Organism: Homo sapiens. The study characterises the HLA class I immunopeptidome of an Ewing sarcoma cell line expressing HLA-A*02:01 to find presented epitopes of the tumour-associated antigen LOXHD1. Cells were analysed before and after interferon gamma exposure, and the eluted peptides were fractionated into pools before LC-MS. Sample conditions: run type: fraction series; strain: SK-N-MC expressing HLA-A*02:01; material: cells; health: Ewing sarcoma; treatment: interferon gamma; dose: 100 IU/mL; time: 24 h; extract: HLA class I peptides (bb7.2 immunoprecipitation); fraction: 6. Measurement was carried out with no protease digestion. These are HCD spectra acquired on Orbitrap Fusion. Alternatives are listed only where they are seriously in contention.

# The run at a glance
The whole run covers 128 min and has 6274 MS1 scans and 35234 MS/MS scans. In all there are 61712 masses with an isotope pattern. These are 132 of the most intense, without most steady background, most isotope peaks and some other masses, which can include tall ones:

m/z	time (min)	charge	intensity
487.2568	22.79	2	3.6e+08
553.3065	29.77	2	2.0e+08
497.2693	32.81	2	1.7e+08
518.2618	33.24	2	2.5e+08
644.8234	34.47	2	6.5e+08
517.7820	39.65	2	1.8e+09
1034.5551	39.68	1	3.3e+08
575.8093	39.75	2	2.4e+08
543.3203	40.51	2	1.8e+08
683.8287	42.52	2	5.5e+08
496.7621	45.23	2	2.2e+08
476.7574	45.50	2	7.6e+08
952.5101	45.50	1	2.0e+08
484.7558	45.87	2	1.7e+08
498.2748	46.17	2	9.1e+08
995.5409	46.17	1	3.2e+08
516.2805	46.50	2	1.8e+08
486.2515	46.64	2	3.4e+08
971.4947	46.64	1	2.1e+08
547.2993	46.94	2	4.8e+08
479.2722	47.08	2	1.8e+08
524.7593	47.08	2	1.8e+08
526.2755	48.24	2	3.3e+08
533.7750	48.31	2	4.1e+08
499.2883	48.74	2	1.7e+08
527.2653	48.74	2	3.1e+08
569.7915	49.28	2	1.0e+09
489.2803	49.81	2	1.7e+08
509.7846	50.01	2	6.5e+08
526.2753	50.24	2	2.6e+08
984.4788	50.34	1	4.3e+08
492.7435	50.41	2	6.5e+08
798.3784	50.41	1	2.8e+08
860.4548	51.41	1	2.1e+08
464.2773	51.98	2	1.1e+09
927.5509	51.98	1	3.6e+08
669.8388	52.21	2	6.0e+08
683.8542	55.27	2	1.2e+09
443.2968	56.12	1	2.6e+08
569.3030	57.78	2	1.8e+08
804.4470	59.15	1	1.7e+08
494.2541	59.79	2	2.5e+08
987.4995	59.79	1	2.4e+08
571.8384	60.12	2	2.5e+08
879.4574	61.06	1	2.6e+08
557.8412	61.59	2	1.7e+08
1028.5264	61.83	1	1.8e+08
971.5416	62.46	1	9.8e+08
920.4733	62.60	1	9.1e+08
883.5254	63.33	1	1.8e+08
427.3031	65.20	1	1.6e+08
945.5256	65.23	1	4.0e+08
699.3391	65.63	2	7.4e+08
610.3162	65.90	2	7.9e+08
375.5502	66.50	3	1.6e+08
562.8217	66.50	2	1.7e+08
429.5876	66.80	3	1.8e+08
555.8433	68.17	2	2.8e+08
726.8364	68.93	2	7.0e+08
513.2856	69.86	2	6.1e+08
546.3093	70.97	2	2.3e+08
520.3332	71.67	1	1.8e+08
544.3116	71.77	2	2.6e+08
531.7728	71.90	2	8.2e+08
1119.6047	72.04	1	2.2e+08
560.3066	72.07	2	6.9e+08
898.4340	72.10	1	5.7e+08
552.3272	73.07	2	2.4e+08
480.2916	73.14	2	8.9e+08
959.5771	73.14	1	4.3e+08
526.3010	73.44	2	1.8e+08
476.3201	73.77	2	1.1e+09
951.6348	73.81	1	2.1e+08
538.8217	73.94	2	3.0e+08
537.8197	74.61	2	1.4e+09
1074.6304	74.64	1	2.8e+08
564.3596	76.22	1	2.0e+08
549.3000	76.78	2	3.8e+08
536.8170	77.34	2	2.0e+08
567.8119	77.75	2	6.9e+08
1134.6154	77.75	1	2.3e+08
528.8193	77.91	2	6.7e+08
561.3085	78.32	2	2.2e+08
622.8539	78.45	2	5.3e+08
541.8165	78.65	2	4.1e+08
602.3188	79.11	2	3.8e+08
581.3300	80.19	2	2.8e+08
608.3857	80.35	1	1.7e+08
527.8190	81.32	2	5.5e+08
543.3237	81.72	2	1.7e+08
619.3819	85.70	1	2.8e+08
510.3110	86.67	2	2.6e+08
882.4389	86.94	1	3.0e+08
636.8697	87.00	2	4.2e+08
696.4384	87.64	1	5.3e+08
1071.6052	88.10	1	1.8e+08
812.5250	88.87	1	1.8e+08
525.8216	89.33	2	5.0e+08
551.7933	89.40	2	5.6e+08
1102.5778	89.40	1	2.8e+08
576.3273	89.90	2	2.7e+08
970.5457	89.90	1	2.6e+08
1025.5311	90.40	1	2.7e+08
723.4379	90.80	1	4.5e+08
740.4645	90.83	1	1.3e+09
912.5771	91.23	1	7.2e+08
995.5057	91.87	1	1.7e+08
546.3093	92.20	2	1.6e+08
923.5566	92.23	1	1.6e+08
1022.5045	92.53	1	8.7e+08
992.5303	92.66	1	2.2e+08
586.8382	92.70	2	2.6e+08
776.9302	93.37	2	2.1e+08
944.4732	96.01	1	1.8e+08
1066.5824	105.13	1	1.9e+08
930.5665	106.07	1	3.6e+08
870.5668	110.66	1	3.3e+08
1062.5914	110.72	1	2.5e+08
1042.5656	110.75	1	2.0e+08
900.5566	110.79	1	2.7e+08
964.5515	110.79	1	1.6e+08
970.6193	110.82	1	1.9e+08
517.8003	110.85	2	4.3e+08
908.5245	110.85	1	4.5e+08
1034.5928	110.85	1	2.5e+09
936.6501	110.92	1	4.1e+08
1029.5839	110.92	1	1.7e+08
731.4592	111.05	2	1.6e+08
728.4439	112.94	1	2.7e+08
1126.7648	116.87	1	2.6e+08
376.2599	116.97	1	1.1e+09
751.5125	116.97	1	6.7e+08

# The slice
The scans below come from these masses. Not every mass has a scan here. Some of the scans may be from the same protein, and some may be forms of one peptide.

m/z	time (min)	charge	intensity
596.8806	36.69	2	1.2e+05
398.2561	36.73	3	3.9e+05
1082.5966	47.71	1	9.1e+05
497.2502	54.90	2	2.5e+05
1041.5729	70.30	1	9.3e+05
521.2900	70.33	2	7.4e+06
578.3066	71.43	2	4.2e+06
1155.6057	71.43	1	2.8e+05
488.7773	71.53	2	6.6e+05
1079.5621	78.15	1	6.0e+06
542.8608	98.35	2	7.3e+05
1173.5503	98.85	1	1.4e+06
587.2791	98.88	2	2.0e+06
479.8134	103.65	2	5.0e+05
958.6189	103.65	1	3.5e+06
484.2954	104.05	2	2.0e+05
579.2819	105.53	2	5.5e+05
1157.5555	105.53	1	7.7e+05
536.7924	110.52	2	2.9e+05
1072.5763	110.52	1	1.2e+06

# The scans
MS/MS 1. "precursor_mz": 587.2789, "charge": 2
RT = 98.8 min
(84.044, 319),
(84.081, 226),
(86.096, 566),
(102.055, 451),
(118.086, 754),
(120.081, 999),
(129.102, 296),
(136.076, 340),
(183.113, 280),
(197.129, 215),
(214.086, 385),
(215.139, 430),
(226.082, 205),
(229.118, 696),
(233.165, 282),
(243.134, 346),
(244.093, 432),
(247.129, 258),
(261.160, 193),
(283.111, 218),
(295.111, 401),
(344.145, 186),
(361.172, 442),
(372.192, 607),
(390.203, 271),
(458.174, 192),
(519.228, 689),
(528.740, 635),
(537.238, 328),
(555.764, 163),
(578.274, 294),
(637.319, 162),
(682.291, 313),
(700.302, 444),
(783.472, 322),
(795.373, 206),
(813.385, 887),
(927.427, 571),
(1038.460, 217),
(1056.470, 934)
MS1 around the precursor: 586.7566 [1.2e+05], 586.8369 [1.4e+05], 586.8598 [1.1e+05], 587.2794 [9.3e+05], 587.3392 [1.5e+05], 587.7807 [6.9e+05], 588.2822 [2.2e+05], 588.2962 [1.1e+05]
Possible peptides: {"ELFM(ox)YLNEV": 0.99}
From: Argininosuccinate synthase (ASS1, P00966)
Fragment ions:
(84.044, 319) [imm(E-H2O)],
(84.081, 226) [unknown],
(86.096, 566) [imm(L/I)],
(102.055, 451) [a1+],
(118.086, 754) [y1+],
(120.081, 999) [imm(F)],
(129.102, 296) [unknown],
(136.076, 340) [imm(Y)],
(183.113, 280) [unknown],
(197.129, 215) [unknown],
(214.086, 385) [unknown],
(215.139, 430) [a2+],
(226.082, 205) [internal NE-H2O],
(229.118, 696) [y2-H2O+],
(233.165, 282) [internal LF-CO],
(243.134, 346) [b2+],
(244.093, 432) [internal NE],
(247.129, 258) [y2+],
(261.160, 193) [internal LF],
(283.111, 218) [unknown],
(295.111, 401) [internal FM(ox)],
(344.145, 186) [y3-NH3+],
(361.172, 442) [y3+],
(372.192, 607) [b3-H2O+],
(390.203, 271) [b3+],
(458.174, 192) [internal FM(ox)Y],
(519.228, 689) [b4-H2O+],
(528.740, 635) [unknown],
(537.238, 328) [b4+],
(555.764, 163) [unknown],
(578.274, 294) [prec-H2O++],
(637.319, 162) [y5+],
(682.291, 313) [b5-H2O+],
(700.302, 444) [b5+],
(783.472, 322) [unknown],
(795.373, 206) [b6-H2O+],
(813.385, 887) [b6+],
(927.427, 571) [b7+],
(1038.460, 217) [b8-H2O+],
(1056.470, 934) [b8+]

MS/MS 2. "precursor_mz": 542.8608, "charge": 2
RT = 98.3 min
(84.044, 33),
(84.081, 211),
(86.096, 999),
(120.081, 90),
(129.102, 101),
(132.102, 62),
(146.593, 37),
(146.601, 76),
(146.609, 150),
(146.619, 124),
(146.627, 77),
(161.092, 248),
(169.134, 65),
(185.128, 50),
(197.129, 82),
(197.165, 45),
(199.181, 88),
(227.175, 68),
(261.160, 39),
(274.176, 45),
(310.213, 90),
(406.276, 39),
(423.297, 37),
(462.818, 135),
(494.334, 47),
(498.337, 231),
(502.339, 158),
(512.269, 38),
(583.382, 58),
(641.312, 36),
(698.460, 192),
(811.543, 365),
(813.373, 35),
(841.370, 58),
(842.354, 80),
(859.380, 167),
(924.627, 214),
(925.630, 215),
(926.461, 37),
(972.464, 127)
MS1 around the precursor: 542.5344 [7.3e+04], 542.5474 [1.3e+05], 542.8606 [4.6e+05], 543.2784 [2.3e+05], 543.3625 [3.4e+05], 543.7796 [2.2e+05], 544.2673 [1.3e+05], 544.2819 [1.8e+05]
Possible peptides: {"KIFLPVLLAA": 0.99}
From: Lymphocyte antigen 6E (LY6E, Q16553)
Fragment ions:
(84.044, 33) [unknown],
(84.081, 211) [imm(K-NH3)],
(86.096, 999) [imm(L/I)],
(120.081, 90) [imm(F)],
(129.102, 101) [unknown],
(132.102, 62) [unknown],
(146.593, 37) [unknown],
(146.601, 76) [unknown],
(146.609, 150) [unknown],
(146.619, 124) [unknown],
(146.627, 77) [unknown],
(161.092, 248) [y2+],
(169.134, 65) [internal PV-CO],
(185.128, 50) [internal LA],
(197.129, 82) [internal PV],
(197.165, 45) [unknown],
(199.181, 88) [internal LL-CO],
(227.175, 68) [internal LL],
(261.160, 39) [internal IF],
(274.176, 45) [y3+],
(310.213, 90) [internal LPV],
(406.276, 39) [b7++],
(423.297, 37) [internal LPVL],
(462.818, 135) [b8++],
(494.334, 47) [internal PVLLA],
(498.337, 231) [b9++],
(502.339, 158) [b4+],
(512.269, 38) [unknown],
(583.382, 58) [y6+],
(641.312, 36) [unknown],
(698.460, 192) [b6+],
(811.543, 365) [b7+],
(813.373, 35) [unknown],
(841.370, 58) [unknown],
(842.354, 80) [unknown],
(859.380, 167) [unknown],
(924.627, 214) [b8+],
(925.630, 215) [b8+ M+1],
(926.461, 37) [unknown],
(972.464, 127) [unknown]

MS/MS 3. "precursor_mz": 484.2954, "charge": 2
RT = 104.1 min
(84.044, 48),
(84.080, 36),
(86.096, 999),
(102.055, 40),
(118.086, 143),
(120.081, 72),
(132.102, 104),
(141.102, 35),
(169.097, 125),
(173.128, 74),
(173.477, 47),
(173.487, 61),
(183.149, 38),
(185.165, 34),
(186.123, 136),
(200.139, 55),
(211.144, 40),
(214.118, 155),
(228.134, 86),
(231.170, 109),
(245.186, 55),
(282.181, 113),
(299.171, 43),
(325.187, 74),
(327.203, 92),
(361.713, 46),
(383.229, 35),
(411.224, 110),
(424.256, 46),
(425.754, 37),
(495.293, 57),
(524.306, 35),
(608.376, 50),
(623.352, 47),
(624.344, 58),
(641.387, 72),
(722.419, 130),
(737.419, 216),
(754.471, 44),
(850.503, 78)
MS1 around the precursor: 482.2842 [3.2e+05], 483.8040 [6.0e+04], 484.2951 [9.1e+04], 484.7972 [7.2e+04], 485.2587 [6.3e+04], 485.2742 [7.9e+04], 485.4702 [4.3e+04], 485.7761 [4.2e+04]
Possible peptides: {"NVIPALELV": 0.99}
From: Prosaposin (PSAP, P07602)
Fragment ions:
(84.044, 48) [imm(E-H2O)],
(84.080, 36) [unknown],
(86.096, 999) [imm(L/I)],
(102.055, 40) [imm(E)],
(118.086, 143) [y1+],
(120.081, 72) [unknown],
(132.102, 104) [unknown],
(141.102, 35) [internal PA-CO],
(169.097, 125) [internal PA],
(173.128, 74) [unknown],
(173.477, 47) [unknown],
(173.487, 61) [unknown],
(183.149, 38) [internal IP-CO],
(185.165, 34) [unknown],
(186.123, 136) [a2+],
(200.139, 55) [unknown],
(211.144, 40) [internal IP],
(214.118, 155) [b2+],
(228.134, 86) [unknown],
(231.170, 109) [y2+],
(245.186, 55) [unknown],
(282.181, 113) [internal IPA],
(299.171, 43) [unknown],
(325.187, 74) [unknown],
(327.203, 92) [b3+],
(361.713, 46) [unknown],
(383.229, 35) [unknown],
(411.224, 110) [internal PALE],
(424.256, 46) [b4+],
(425.754, 37) [unknown],
(495.293, 57) [b5+],
(524.306, 35) [internal PALEL],
(608.376, 50) [b6+],
(623.352, 47) [unknown],
(624.344, 58) [unknown],
(641.387, 72) [y6+],
(722.419, 130) [unknown],
(737.419, 216) [b7+],
(754.471, 44) [y7+],
(850.503, 78) [b8+]

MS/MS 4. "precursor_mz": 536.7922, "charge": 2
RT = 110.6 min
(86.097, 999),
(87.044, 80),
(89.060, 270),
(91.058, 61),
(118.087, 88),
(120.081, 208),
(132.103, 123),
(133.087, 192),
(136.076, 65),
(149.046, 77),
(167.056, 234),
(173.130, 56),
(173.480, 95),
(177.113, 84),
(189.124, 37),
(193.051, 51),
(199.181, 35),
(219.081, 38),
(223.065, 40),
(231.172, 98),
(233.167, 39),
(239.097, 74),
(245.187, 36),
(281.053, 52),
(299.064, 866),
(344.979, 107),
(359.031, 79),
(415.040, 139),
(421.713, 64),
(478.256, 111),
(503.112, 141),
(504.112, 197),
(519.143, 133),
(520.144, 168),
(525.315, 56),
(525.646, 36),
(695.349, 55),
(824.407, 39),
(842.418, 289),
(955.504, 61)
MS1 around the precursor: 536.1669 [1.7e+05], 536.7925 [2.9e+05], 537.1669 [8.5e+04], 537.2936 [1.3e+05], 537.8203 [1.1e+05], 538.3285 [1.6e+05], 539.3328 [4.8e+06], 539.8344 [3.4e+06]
Possible peptides: {"AM(ox)LSYLFIV": 0.85}
From: Sodium-coupled neutral amino acid symporter 1 (SLC38A1, Q9H2H9)
Fragment ions:
(86.097, 999) [imm(L/I)],
(87.044, 80) [unknown],
(89.060, 270) [unknown],
(91.058, 61) [unknown],
(118.087, 88) [y1+],
(120.081, 208) [imm(F)],
(132.103, 123) [unknown],
(133.087, 192) [unknown],
(136.076, 65) [imm(Y)],
(149.046, 77) [unknown],
(167.056, 234) [unknown],
(173.130, 56) [unknown],
(173.480, 95) [unknown],
(177.113, 84) [unknown],
(189.124, 37) [unknown],
(193.051, 51) [unknown],
(199.181, 35) [unknown],
(219.081, 38) [b2+],
(223.065, 40) [unknown],
(231.172, 98) [y2+],
(233.167, 39) [unknown],
(239.097, 74) [unknown],
(245.187, 36) [unknown],
(281.053, 52) [unknown],
(299.064, 866) [unknown],
(344.979, 107) [unknown],
(359.031, 79) [unknown],
(415.040, 139) [unknown],
(421.713, 64) [unknown],
(478.256, 111) [unknown],
(503.112, 141) [unknown],
(504.112, 197) [unknown],
(519.143, 133) [unknown],
(520.144, 168) [unknown],
(525.315, 56) [unknown],
(525.646, 36) [unknown],
(695.349, 55) [b6+],
(824.407, 39) [b7-H2O+],
(842.418, 289) [b7+],
(955.504, 61) [b8+]

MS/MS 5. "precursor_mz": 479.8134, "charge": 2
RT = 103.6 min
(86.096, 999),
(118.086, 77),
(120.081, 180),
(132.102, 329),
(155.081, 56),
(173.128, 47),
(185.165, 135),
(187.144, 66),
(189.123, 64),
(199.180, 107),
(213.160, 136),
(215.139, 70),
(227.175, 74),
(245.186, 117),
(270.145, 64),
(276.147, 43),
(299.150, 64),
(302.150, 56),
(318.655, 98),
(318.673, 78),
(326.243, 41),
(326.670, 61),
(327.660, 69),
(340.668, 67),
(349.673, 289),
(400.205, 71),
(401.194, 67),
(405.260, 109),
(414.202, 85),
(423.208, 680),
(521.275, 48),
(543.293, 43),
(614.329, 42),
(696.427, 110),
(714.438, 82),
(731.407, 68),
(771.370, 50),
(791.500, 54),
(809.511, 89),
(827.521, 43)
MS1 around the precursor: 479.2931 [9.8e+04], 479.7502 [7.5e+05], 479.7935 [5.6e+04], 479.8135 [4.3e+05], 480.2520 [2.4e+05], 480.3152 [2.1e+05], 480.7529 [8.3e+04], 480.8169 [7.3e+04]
Possible peptides: {"VLLTSVTLL": 0.95}
From: Sodium-coupled neutral amino acid symporter 1 (SLC38A1, Q9H2H9)
Fragment ions:
(86.096, 999) [imm(L/I)],
(118.086, 77) [unknown],
(120.081, 180) [unknown],
(132.102, 329) [y1+],
(155.081, 56) [unknown],
(173.128, 47) [unknown],
(185.165, 135) [a2+],
(187.144, 66) [internal LT-CO],
(189.123, 64) [unknown],
(199.180, 107) [unknown],
(213.160, 136) [b2+],
(215.139, 70) [internal LT],
(227.175, 74) [y2-H2O+],
(245.186, 117) [y2+],
(270.145, 64) [unknown],
(276.147, 43) [unknown],
(299.150, 64) [unknown],
(302.150, 56) [unknown],
(318.655, 98) [unknown],
(318.673, 78) [unknown],
(326.243, 41) [b3+],
(326.670, 61) [unknown],
(327.660, 69) [unknown],
(340.668, 67) [unknown],
(349.673, 289) [unknown],
(400.205, 71) [unknown],
(401.194, 67) [unknown],
(405.260, 109) [unknown],
(414.202, 85) [unknown],
(423.208, 680) [unknown],
(521.275, 48) [unknown],
(543.293, 43) [unknown],
(614.329, 42) [unknown],
(696.427, 110) [b7-H2O+],
(714.438, 82) [b7+],
(731.407, 68) [unknown],
(771.370, 50) [unknown],
(791.500, 54) [unknown],
(809.511, 89) [b8-H2O+],
(827.521, 43) [b8+]

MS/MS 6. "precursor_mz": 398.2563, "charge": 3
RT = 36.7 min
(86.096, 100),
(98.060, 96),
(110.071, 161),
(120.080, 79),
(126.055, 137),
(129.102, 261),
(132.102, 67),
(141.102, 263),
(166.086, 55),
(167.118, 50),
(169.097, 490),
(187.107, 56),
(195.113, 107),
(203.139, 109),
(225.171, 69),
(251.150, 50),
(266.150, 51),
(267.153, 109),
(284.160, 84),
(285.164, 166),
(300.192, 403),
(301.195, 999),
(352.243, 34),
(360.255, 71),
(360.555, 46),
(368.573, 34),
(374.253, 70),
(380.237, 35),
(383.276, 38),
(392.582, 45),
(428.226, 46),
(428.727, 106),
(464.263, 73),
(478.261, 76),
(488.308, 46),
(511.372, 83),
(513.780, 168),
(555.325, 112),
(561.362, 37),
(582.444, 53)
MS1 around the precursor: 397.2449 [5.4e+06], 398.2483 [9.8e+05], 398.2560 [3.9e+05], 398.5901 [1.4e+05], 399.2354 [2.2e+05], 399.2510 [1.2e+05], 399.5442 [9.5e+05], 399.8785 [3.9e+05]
Possible peptides: {"RLIKVHLDKA": 0.90}
From: Small ribosomal subunit protein eS7 (RPS7, P62081)
Fragment ions:
(86.096, 100) [imm(L/I)],
(98.060, 96) [unknown],
(110.071, 161) [imm(H)],
(120.080, 79) [unknown],
(126.055, 137) [unknown],
(129.102, 261) [unknown],
(132.102, 67) [unknown],
(141.102, 263) [unknown],
(166.086, 55) [unknown],
(167.118, 50) [unknown],
(169.097, 490) [unknown],
(187.107, 56) [unknown],
(195.113, 107) [unknown],
(203.139, 109) [unknown],
(225.171, 69) [unknown],
(251.150, 50) [unknown],
(266.150, 51) [unknown],
(267.153, 109) [unknown],
(284.160, 84) [unknown],
(285.164, 166) [unknown],
(300.192, 403) [unknown],
(301.195, 999) [unknown],
(352.243, 34) [unknown],
(360.255, 71) [unknown],
(360.555, 46) [unknown],
(368.573, 34) [unknown],
(374.253, 70) [b6++],
(380.237, 35) [unknown],
(383.276, 38) [b3+],
(392.582, 45) [prec-NH3+++],
(428.226, 46) [unknown],
(428.727, 106) [unknown],
(464.263, 73) [unknown],
(478.261, 76) [unknown],
(488.308, 46) [b8++],
(511.372, 83) [b4+],
(513.780, 168) [unknown],
(555.325, 112) [unknown],
(561.362, 37) [unknown],
(582.444, 53) [unknown]

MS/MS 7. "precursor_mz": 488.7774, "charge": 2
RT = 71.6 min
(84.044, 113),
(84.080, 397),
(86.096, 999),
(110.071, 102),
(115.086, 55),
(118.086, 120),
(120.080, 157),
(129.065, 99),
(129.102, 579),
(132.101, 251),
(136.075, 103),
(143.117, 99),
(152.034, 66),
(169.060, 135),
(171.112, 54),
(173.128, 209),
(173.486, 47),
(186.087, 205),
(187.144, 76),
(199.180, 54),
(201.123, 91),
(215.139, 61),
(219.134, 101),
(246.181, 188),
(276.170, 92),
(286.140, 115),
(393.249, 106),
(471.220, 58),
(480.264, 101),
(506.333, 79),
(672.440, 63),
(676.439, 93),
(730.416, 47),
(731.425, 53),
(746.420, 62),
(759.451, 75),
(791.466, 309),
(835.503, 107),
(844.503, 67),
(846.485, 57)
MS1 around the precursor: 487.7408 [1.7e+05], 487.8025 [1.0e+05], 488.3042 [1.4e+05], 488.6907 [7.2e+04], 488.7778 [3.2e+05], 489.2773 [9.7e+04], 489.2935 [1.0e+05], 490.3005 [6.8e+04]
Possible peptides: {"GQDGLLFKV": 0.99}
From: Exosome complex component RRP40 (EXOSC3, Q9NQT5)
Fragment ions:
(84.044, 113) [imm(Q-NH3)],
(84.080, 397) [imm(K-NH3)],
(86.096, 999) [imm(L/I)],
(110.071, 102) [unknown],
(115.086, 55) [unknown],
(118.086, 120) [y1+],
(120.080, 157) [imm(F)],
(129.065, 99) [unknown],
(129.102, 579) [unknown],
(132.101, 251) [unknown],
(136.075, 103) [unknown],
(143.117, 99) [internal GL-CO],
(152.034, 66) [unknown],
(169.060, 135) [b2-NH3+],
(171.112, 54) [internal GL],
(173.128, 209) [unknown],
(173.486, 47) [unknown],
(186.087, 205) [b2+],
(187.144, 76) [unknown],
(199.180, 54) [unknown],
(201.123, 91) [unknown],
(215.139, 61) [unknown],
(219.134, 101) [unknown],
(246.181, 188) [y2+],
(276.170, 92) [internal FK],
(286.140, 115) [internal DGL],
(393.249, 106) [y3+],
(471.220, 58) [b5+],
(480.264, 101) [prec-NH3++],
(506.333, 79) [y4+],
(672.440, 63) [unknown],
(676.439, 93) [y6+],
(730.416, 47) [unknown],
(731.425, 53) [unknown],
(746.420, 62) [unknown],
(759.451, 75) [unknown],
(791.466, 309) [y7+],
(835.503, 107) [unknown],
(844.503, 67) [unknown],
(846.485, 57) [unknown]

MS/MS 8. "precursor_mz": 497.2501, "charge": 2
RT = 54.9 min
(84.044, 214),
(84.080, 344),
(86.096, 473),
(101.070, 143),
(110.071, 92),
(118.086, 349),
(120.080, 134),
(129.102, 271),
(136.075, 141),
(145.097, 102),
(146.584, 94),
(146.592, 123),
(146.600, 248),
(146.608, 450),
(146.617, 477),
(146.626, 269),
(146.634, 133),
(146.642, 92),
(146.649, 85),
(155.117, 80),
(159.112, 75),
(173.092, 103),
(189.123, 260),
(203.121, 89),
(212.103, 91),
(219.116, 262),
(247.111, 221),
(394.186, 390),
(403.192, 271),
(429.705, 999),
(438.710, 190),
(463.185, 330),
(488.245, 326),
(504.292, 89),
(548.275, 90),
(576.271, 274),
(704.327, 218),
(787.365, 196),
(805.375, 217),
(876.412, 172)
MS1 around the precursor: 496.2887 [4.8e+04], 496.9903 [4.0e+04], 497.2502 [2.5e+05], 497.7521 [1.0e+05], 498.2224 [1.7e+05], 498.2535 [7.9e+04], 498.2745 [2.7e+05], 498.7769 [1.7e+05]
Possible peptides: {"M(ox)VTDIQTAV": 0.99}
From: Prosaposin (PSAP, P07602)
Fragment ions:
(84.044, 214) [imm(Q-NH3)],
(84.080, 344) [unknown],
(86.096, 473) [imm(L/I)],
(101.070, 143) [imm(Q)],
(110.071, 92) [unknown],
(118.086, 349) [y1+],
(120.080, 134) [unknown],
(129.102, 271) [unknown],
(136.075, 141) [unknown],
(145.097, 102) [unknown],
(146.584, 94) [unknown],
(146.592, 123) [unknown],
(146.600, 248) [unknown],
(146.608, 450) [unknown],
(146.617, 477) [unknown],
(146.626, 269) [unknown],
(146.634, 133) [unknown],
(146.642, 92) [unknown],
(146.649, 85) [unknown],
(155.117, 80) [unknown],
(159.112, 75) [unknown],
(173.092, 103) [unknown],
(189.123, 260) [y2+],
(203.121, 89) [unknown],
(212.103, 91) [unknown],
(219.116, 262) [a2+],
(247.111, 221) [b2+],
(394.186, 390) [unknown],
(403.192, 271) [unknown],
(429.705, 999) [unknown],
(438.710, 190) [unknown],
(463.185, 330) [b4+],
(488.245, 326) [prec-H2O++],
(504.292, 89) [unknown],
(548.275, 90) [a5+],
(576.271, 274) [b5+],
(704.327, 218) [b6+],
(787.365, 196) [b7-H2O+],
(805.375, 217) [b7+],
(876.412, 172) [b8+]

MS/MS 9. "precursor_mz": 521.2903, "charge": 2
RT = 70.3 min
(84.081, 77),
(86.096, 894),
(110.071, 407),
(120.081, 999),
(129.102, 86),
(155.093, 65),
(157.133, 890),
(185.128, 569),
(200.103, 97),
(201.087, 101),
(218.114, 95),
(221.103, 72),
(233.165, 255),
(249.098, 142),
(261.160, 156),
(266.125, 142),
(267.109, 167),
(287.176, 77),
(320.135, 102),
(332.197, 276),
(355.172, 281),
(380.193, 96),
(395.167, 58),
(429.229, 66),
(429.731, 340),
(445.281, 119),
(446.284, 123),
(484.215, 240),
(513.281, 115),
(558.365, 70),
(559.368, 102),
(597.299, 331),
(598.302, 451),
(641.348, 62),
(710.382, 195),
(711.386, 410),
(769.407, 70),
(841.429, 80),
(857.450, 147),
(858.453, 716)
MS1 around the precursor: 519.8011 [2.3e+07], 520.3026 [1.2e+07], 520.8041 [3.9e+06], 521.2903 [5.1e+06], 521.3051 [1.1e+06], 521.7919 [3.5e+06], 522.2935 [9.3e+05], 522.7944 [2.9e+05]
Possible peptides: {"ALFLLEHQA": 0.99}
From: Rabankyrin-5 (ANKFY1, Q9P2R3)
Fragment ions:
(84.081, 77) [unknown],
(86.096, 894) [imm(L/I)],
(110.071, 407) [imm(H)],
(120.081, 999) [imm(F)],
(129.102, 86) [unknown],
(155.093, 65) [unknown],
(157.133, 890) [a2+],
(185.128, 569) [b2+],
(200.103, 97) [y2-H2O+],
(201.087, 101) [y2-NH3+],
(218.114, 95) [y2+],
(221.103, 72) [unknown],
(233.165, 255) [internal LF-CO],
(249.098, 142) [internal EH-H2O],
(261.160, 156) [internal LF],
(266.125, 142) [internal HQ],
(267.109, 167) [internal EH],
(287.176, 77) [unknown],
(320.135, 102) [unknown],
(332.197, 276) [b3+],
(355.172, 281) [y3+],
(380.193, 96) [internal LEH],
(395.167, 58) [internal EHQ],
(429.229, 66) [y7++],
(429.731, 340) [unknown],
(445.281, 119) [b4+],
(446.284, 123) [unknown],
(484.215, 240) [y4+],
(513.281, 115) [unknown],
(558.365, 70) [b5+],
(559.368, 102) [unknown],
(597.299, 331) [y5+],
(598.302, 451) [unknown],
(641.348, 62) [unknown],
(710.382, 195) [y6+],
(711.386, 410) [unknown],
(769.407, 70) [unknown],
(841.429, 80) [unknown],
(857.450, 147) [y7+],
(858.453, 716) [unknown]

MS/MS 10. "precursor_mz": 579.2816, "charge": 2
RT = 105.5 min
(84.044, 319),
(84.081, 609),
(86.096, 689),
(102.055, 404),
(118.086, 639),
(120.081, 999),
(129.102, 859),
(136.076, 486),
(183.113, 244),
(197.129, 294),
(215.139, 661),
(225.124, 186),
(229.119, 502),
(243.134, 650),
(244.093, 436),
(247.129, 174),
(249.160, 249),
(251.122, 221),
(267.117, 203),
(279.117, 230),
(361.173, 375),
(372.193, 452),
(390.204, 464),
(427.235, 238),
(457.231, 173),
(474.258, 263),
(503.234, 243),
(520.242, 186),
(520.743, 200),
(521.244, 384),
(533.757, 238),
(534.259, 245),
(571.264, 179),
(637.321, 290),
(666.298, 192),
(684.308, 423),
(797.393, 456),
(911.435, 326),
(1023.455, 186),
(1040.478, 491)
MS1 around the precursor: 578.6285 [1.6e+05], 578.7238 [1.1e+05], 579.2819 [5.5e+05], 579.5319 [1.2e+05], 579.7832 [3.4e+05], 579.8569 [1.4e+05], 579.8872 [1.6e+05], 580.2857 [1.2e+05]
Compared with scan 1, this peptide measures about 15.99 Da lighter. The peaks in common include scan 1's b2+, b3+, y1+, y2+, y3+ and y5+. Shifted by that mass: scan 1's b4+ to 521.24, b5+ to 684.31, b6+ to 797.39, b7+ to 911.44, b8+ to 1040.48.
Possible peptides: {"ELFMYLNEV": 0.99}
From: Argininosuccinate synthase (ASS1, P00966)
Fragment ions:
(84.044, 319) [imm(E-H2O)],
(84.081, 609) [unknown],
(86.096, 689) [imm(L/I)],
(102.055, 404) [a1+],
(118.086, 639) [y1+],
(120.081, 999) [imm(F)],
(129.102, 859) [unknown],
(136.076, 486) [imm(Y)],
(183.113, 244) [unknown],
(197.129, 294) [unknown],
(215.139, 661) [a2+],
(225.124, 186) [b2-H2O+],
(229.119, 502) [y2-H2O+],
(243.134, 650) [b2+],
(244.093, 436) [internal NE],
(247.129, 174) [y2+],
(249.160, 249) [unknown],
(251.122, 221) [internal FM-CO],
(267.117, 203) [unknown],
(279.117, 230) [internal FM],
(361.173, 375) [y3+],
(372.193, 452) [b3-H2O+],
(390.204, 464) [b3+],
(427.235, 238) [unknown],
(457.231, 173) [y4-NH3+],
(474.258, 263) [y4+],
(503.234, 243) [b4-H2O+],
(520.242, 186) [internal YLNE],
(520.743, 200) [unknown],
(521.244, 384) [b4+],
(533.757, 238) [unknown],
(534.259, 245) [unknown],
(571.264, 179) [unknown],
(637.321, 290) [y5+],
(666.298, 192) [b5-H2O+],
(684.308, 423) [b5+],
(797.393, 456) [b6+],
(911.435, 326) [b7+],
(1023.455, 186) [b8-NH3+],
(1040.478, 491) [b8+]

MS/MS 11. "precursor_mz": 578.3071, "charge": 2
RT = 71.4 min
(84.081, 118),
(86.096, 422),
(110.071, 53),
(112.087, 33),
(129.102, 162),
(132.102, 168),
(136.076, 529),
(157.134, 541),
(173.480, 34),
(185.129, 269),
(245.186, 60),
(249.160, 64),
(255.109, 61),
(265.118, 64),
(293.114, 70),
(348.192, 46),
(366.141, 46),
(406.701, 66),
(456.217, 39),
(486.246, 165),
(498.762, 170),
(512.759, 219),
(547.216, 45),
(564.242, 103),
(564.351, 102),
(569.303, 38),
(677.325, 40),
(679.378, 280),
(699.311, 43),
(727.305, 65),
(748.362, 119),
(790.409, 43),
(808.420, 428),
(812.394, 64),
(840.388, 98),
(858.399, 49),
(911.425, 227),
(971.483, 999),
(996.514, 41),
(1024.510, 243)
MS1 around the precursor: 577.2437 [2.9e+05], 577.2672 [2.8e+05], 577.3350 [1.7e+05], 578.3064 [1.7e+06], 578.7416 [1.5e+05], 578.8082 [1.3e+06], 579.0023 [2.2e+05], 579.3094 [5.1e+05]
Possible peptides: {"ALYEDRYLL": 0.99}
From: Argininosuccinate synthase (ASS1, P00966)
Fragment ions:
(84.081, 118) [unknown],
(86.096, 422) [imm(L/I)],
(110.071, 53) [unknown],
(112.087, 33) [imm(R-NH3)],
(129.102, 162) [unknown],
(132.102, 168) [y1+],
(136.076, 529) [imm(Y)],
(157.134, 541) [a2+],
(173.480, 34) [unknown],
(185.129, 269) [b2+],
(245.186, 60) [y2+],
(249.160, 64) [unknown],
(255.109, 61) [unknown],
(265.118, 64) [internal YE-CO],
(293.114, 70) [internal YE],
(348.192, 46) [b3+],
(366.141, 46) [unknown],
(406.701, 66) [unknown],
(456.217, 39) [b7++],
(486.246, 165) [y7++],
(498.762, 170) [unknown],
(512.759, 219) [b8++],
(547.216, 45) [unknown],
(564.242, 103) [internal YEDR],
(564.351, 102) [y4+],
(569.303, 38) [prec-H2O++],
(677.325, 40) [unknown],
(679.378, 280) [y5+],
(699.311, 43) [unknown],
(727.305, 65) [unknown],
(748.362, 119) [b6+],
(790.409, 43) [y6-H2O+],
(808.420, 428) [y6+],
(812.394, 64) [unknown],
(840.388, 98) [unknown],
(858.399, 49) [unknown],
(911.425, 227) [b7+],
(971.483, 999) [y7+],
(996.514, 41) [a8+],
(1024.510, 243) [b8+]

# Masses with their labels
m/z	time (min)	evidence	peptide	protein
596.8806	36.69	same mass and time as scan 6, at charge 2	RLIKVHLDKA	RPS7
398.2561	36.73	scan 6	RLIKVHLDKA	RPS7
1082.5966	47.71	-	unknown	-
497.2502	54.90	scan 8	M(ox)VTDIQTAV	PSAP
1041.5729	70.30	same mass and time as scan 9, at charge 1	ALFLLEHQA	ANKFY1
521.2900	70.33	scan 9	ALFLLEHQA	ANKFY1
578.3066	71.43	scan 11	ALYEDRYLL	ASS1
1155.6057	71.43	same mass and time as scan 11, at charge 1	ALYEDRYLL	ASS1
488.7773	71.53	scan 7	GQDGLLFKV	EXOSC3
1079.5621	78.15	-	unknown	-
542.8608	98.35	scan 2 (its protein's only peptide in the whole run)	KIFLPVLLAA	LY6E (rests on one peptide)
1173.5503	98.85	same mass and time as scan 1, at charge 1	ELFM(ox)YLNEV	ASS1
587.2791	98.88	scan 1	ELFM(ox)YLNEV	ASS1
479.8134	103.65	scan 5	VLLTSVTLL	SLC38A1
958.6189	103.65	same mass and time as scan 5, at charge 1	VLLTSVTLL	SLC38A1
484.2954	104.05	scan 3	NVIPALELV	PSAP
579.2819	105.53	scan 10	ELFMYLNEV	ASS1
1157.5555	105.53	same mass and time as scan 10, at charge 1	ELFMYLNEV	ASS1
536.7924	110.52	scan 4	AM(ox)LSYLFIV	SLC38A1
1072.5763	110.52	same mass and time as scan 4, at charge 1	AM(ox)LSYLFIV	SLC38A1

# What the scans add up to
- Scans 1, 10 and 11: 2 peptides of Argininosuccinate synthase (ASS1, P00966). These scans cover residues 81-89 and 249-257 of its 412 residues.
- Scans 3 and 8: 2 peptides of Prosaposin (PSAP, P07602). These scans cover residues 204-212 and 291-299 of its 524 residues.
- Scans 4 and 5: 2 peptides of Sodium-coupled neutral amino acid symporter 1 (SLC38A1, Q9H2H9). These scans cover residues 106-114 and 161-169 of its 487 residues.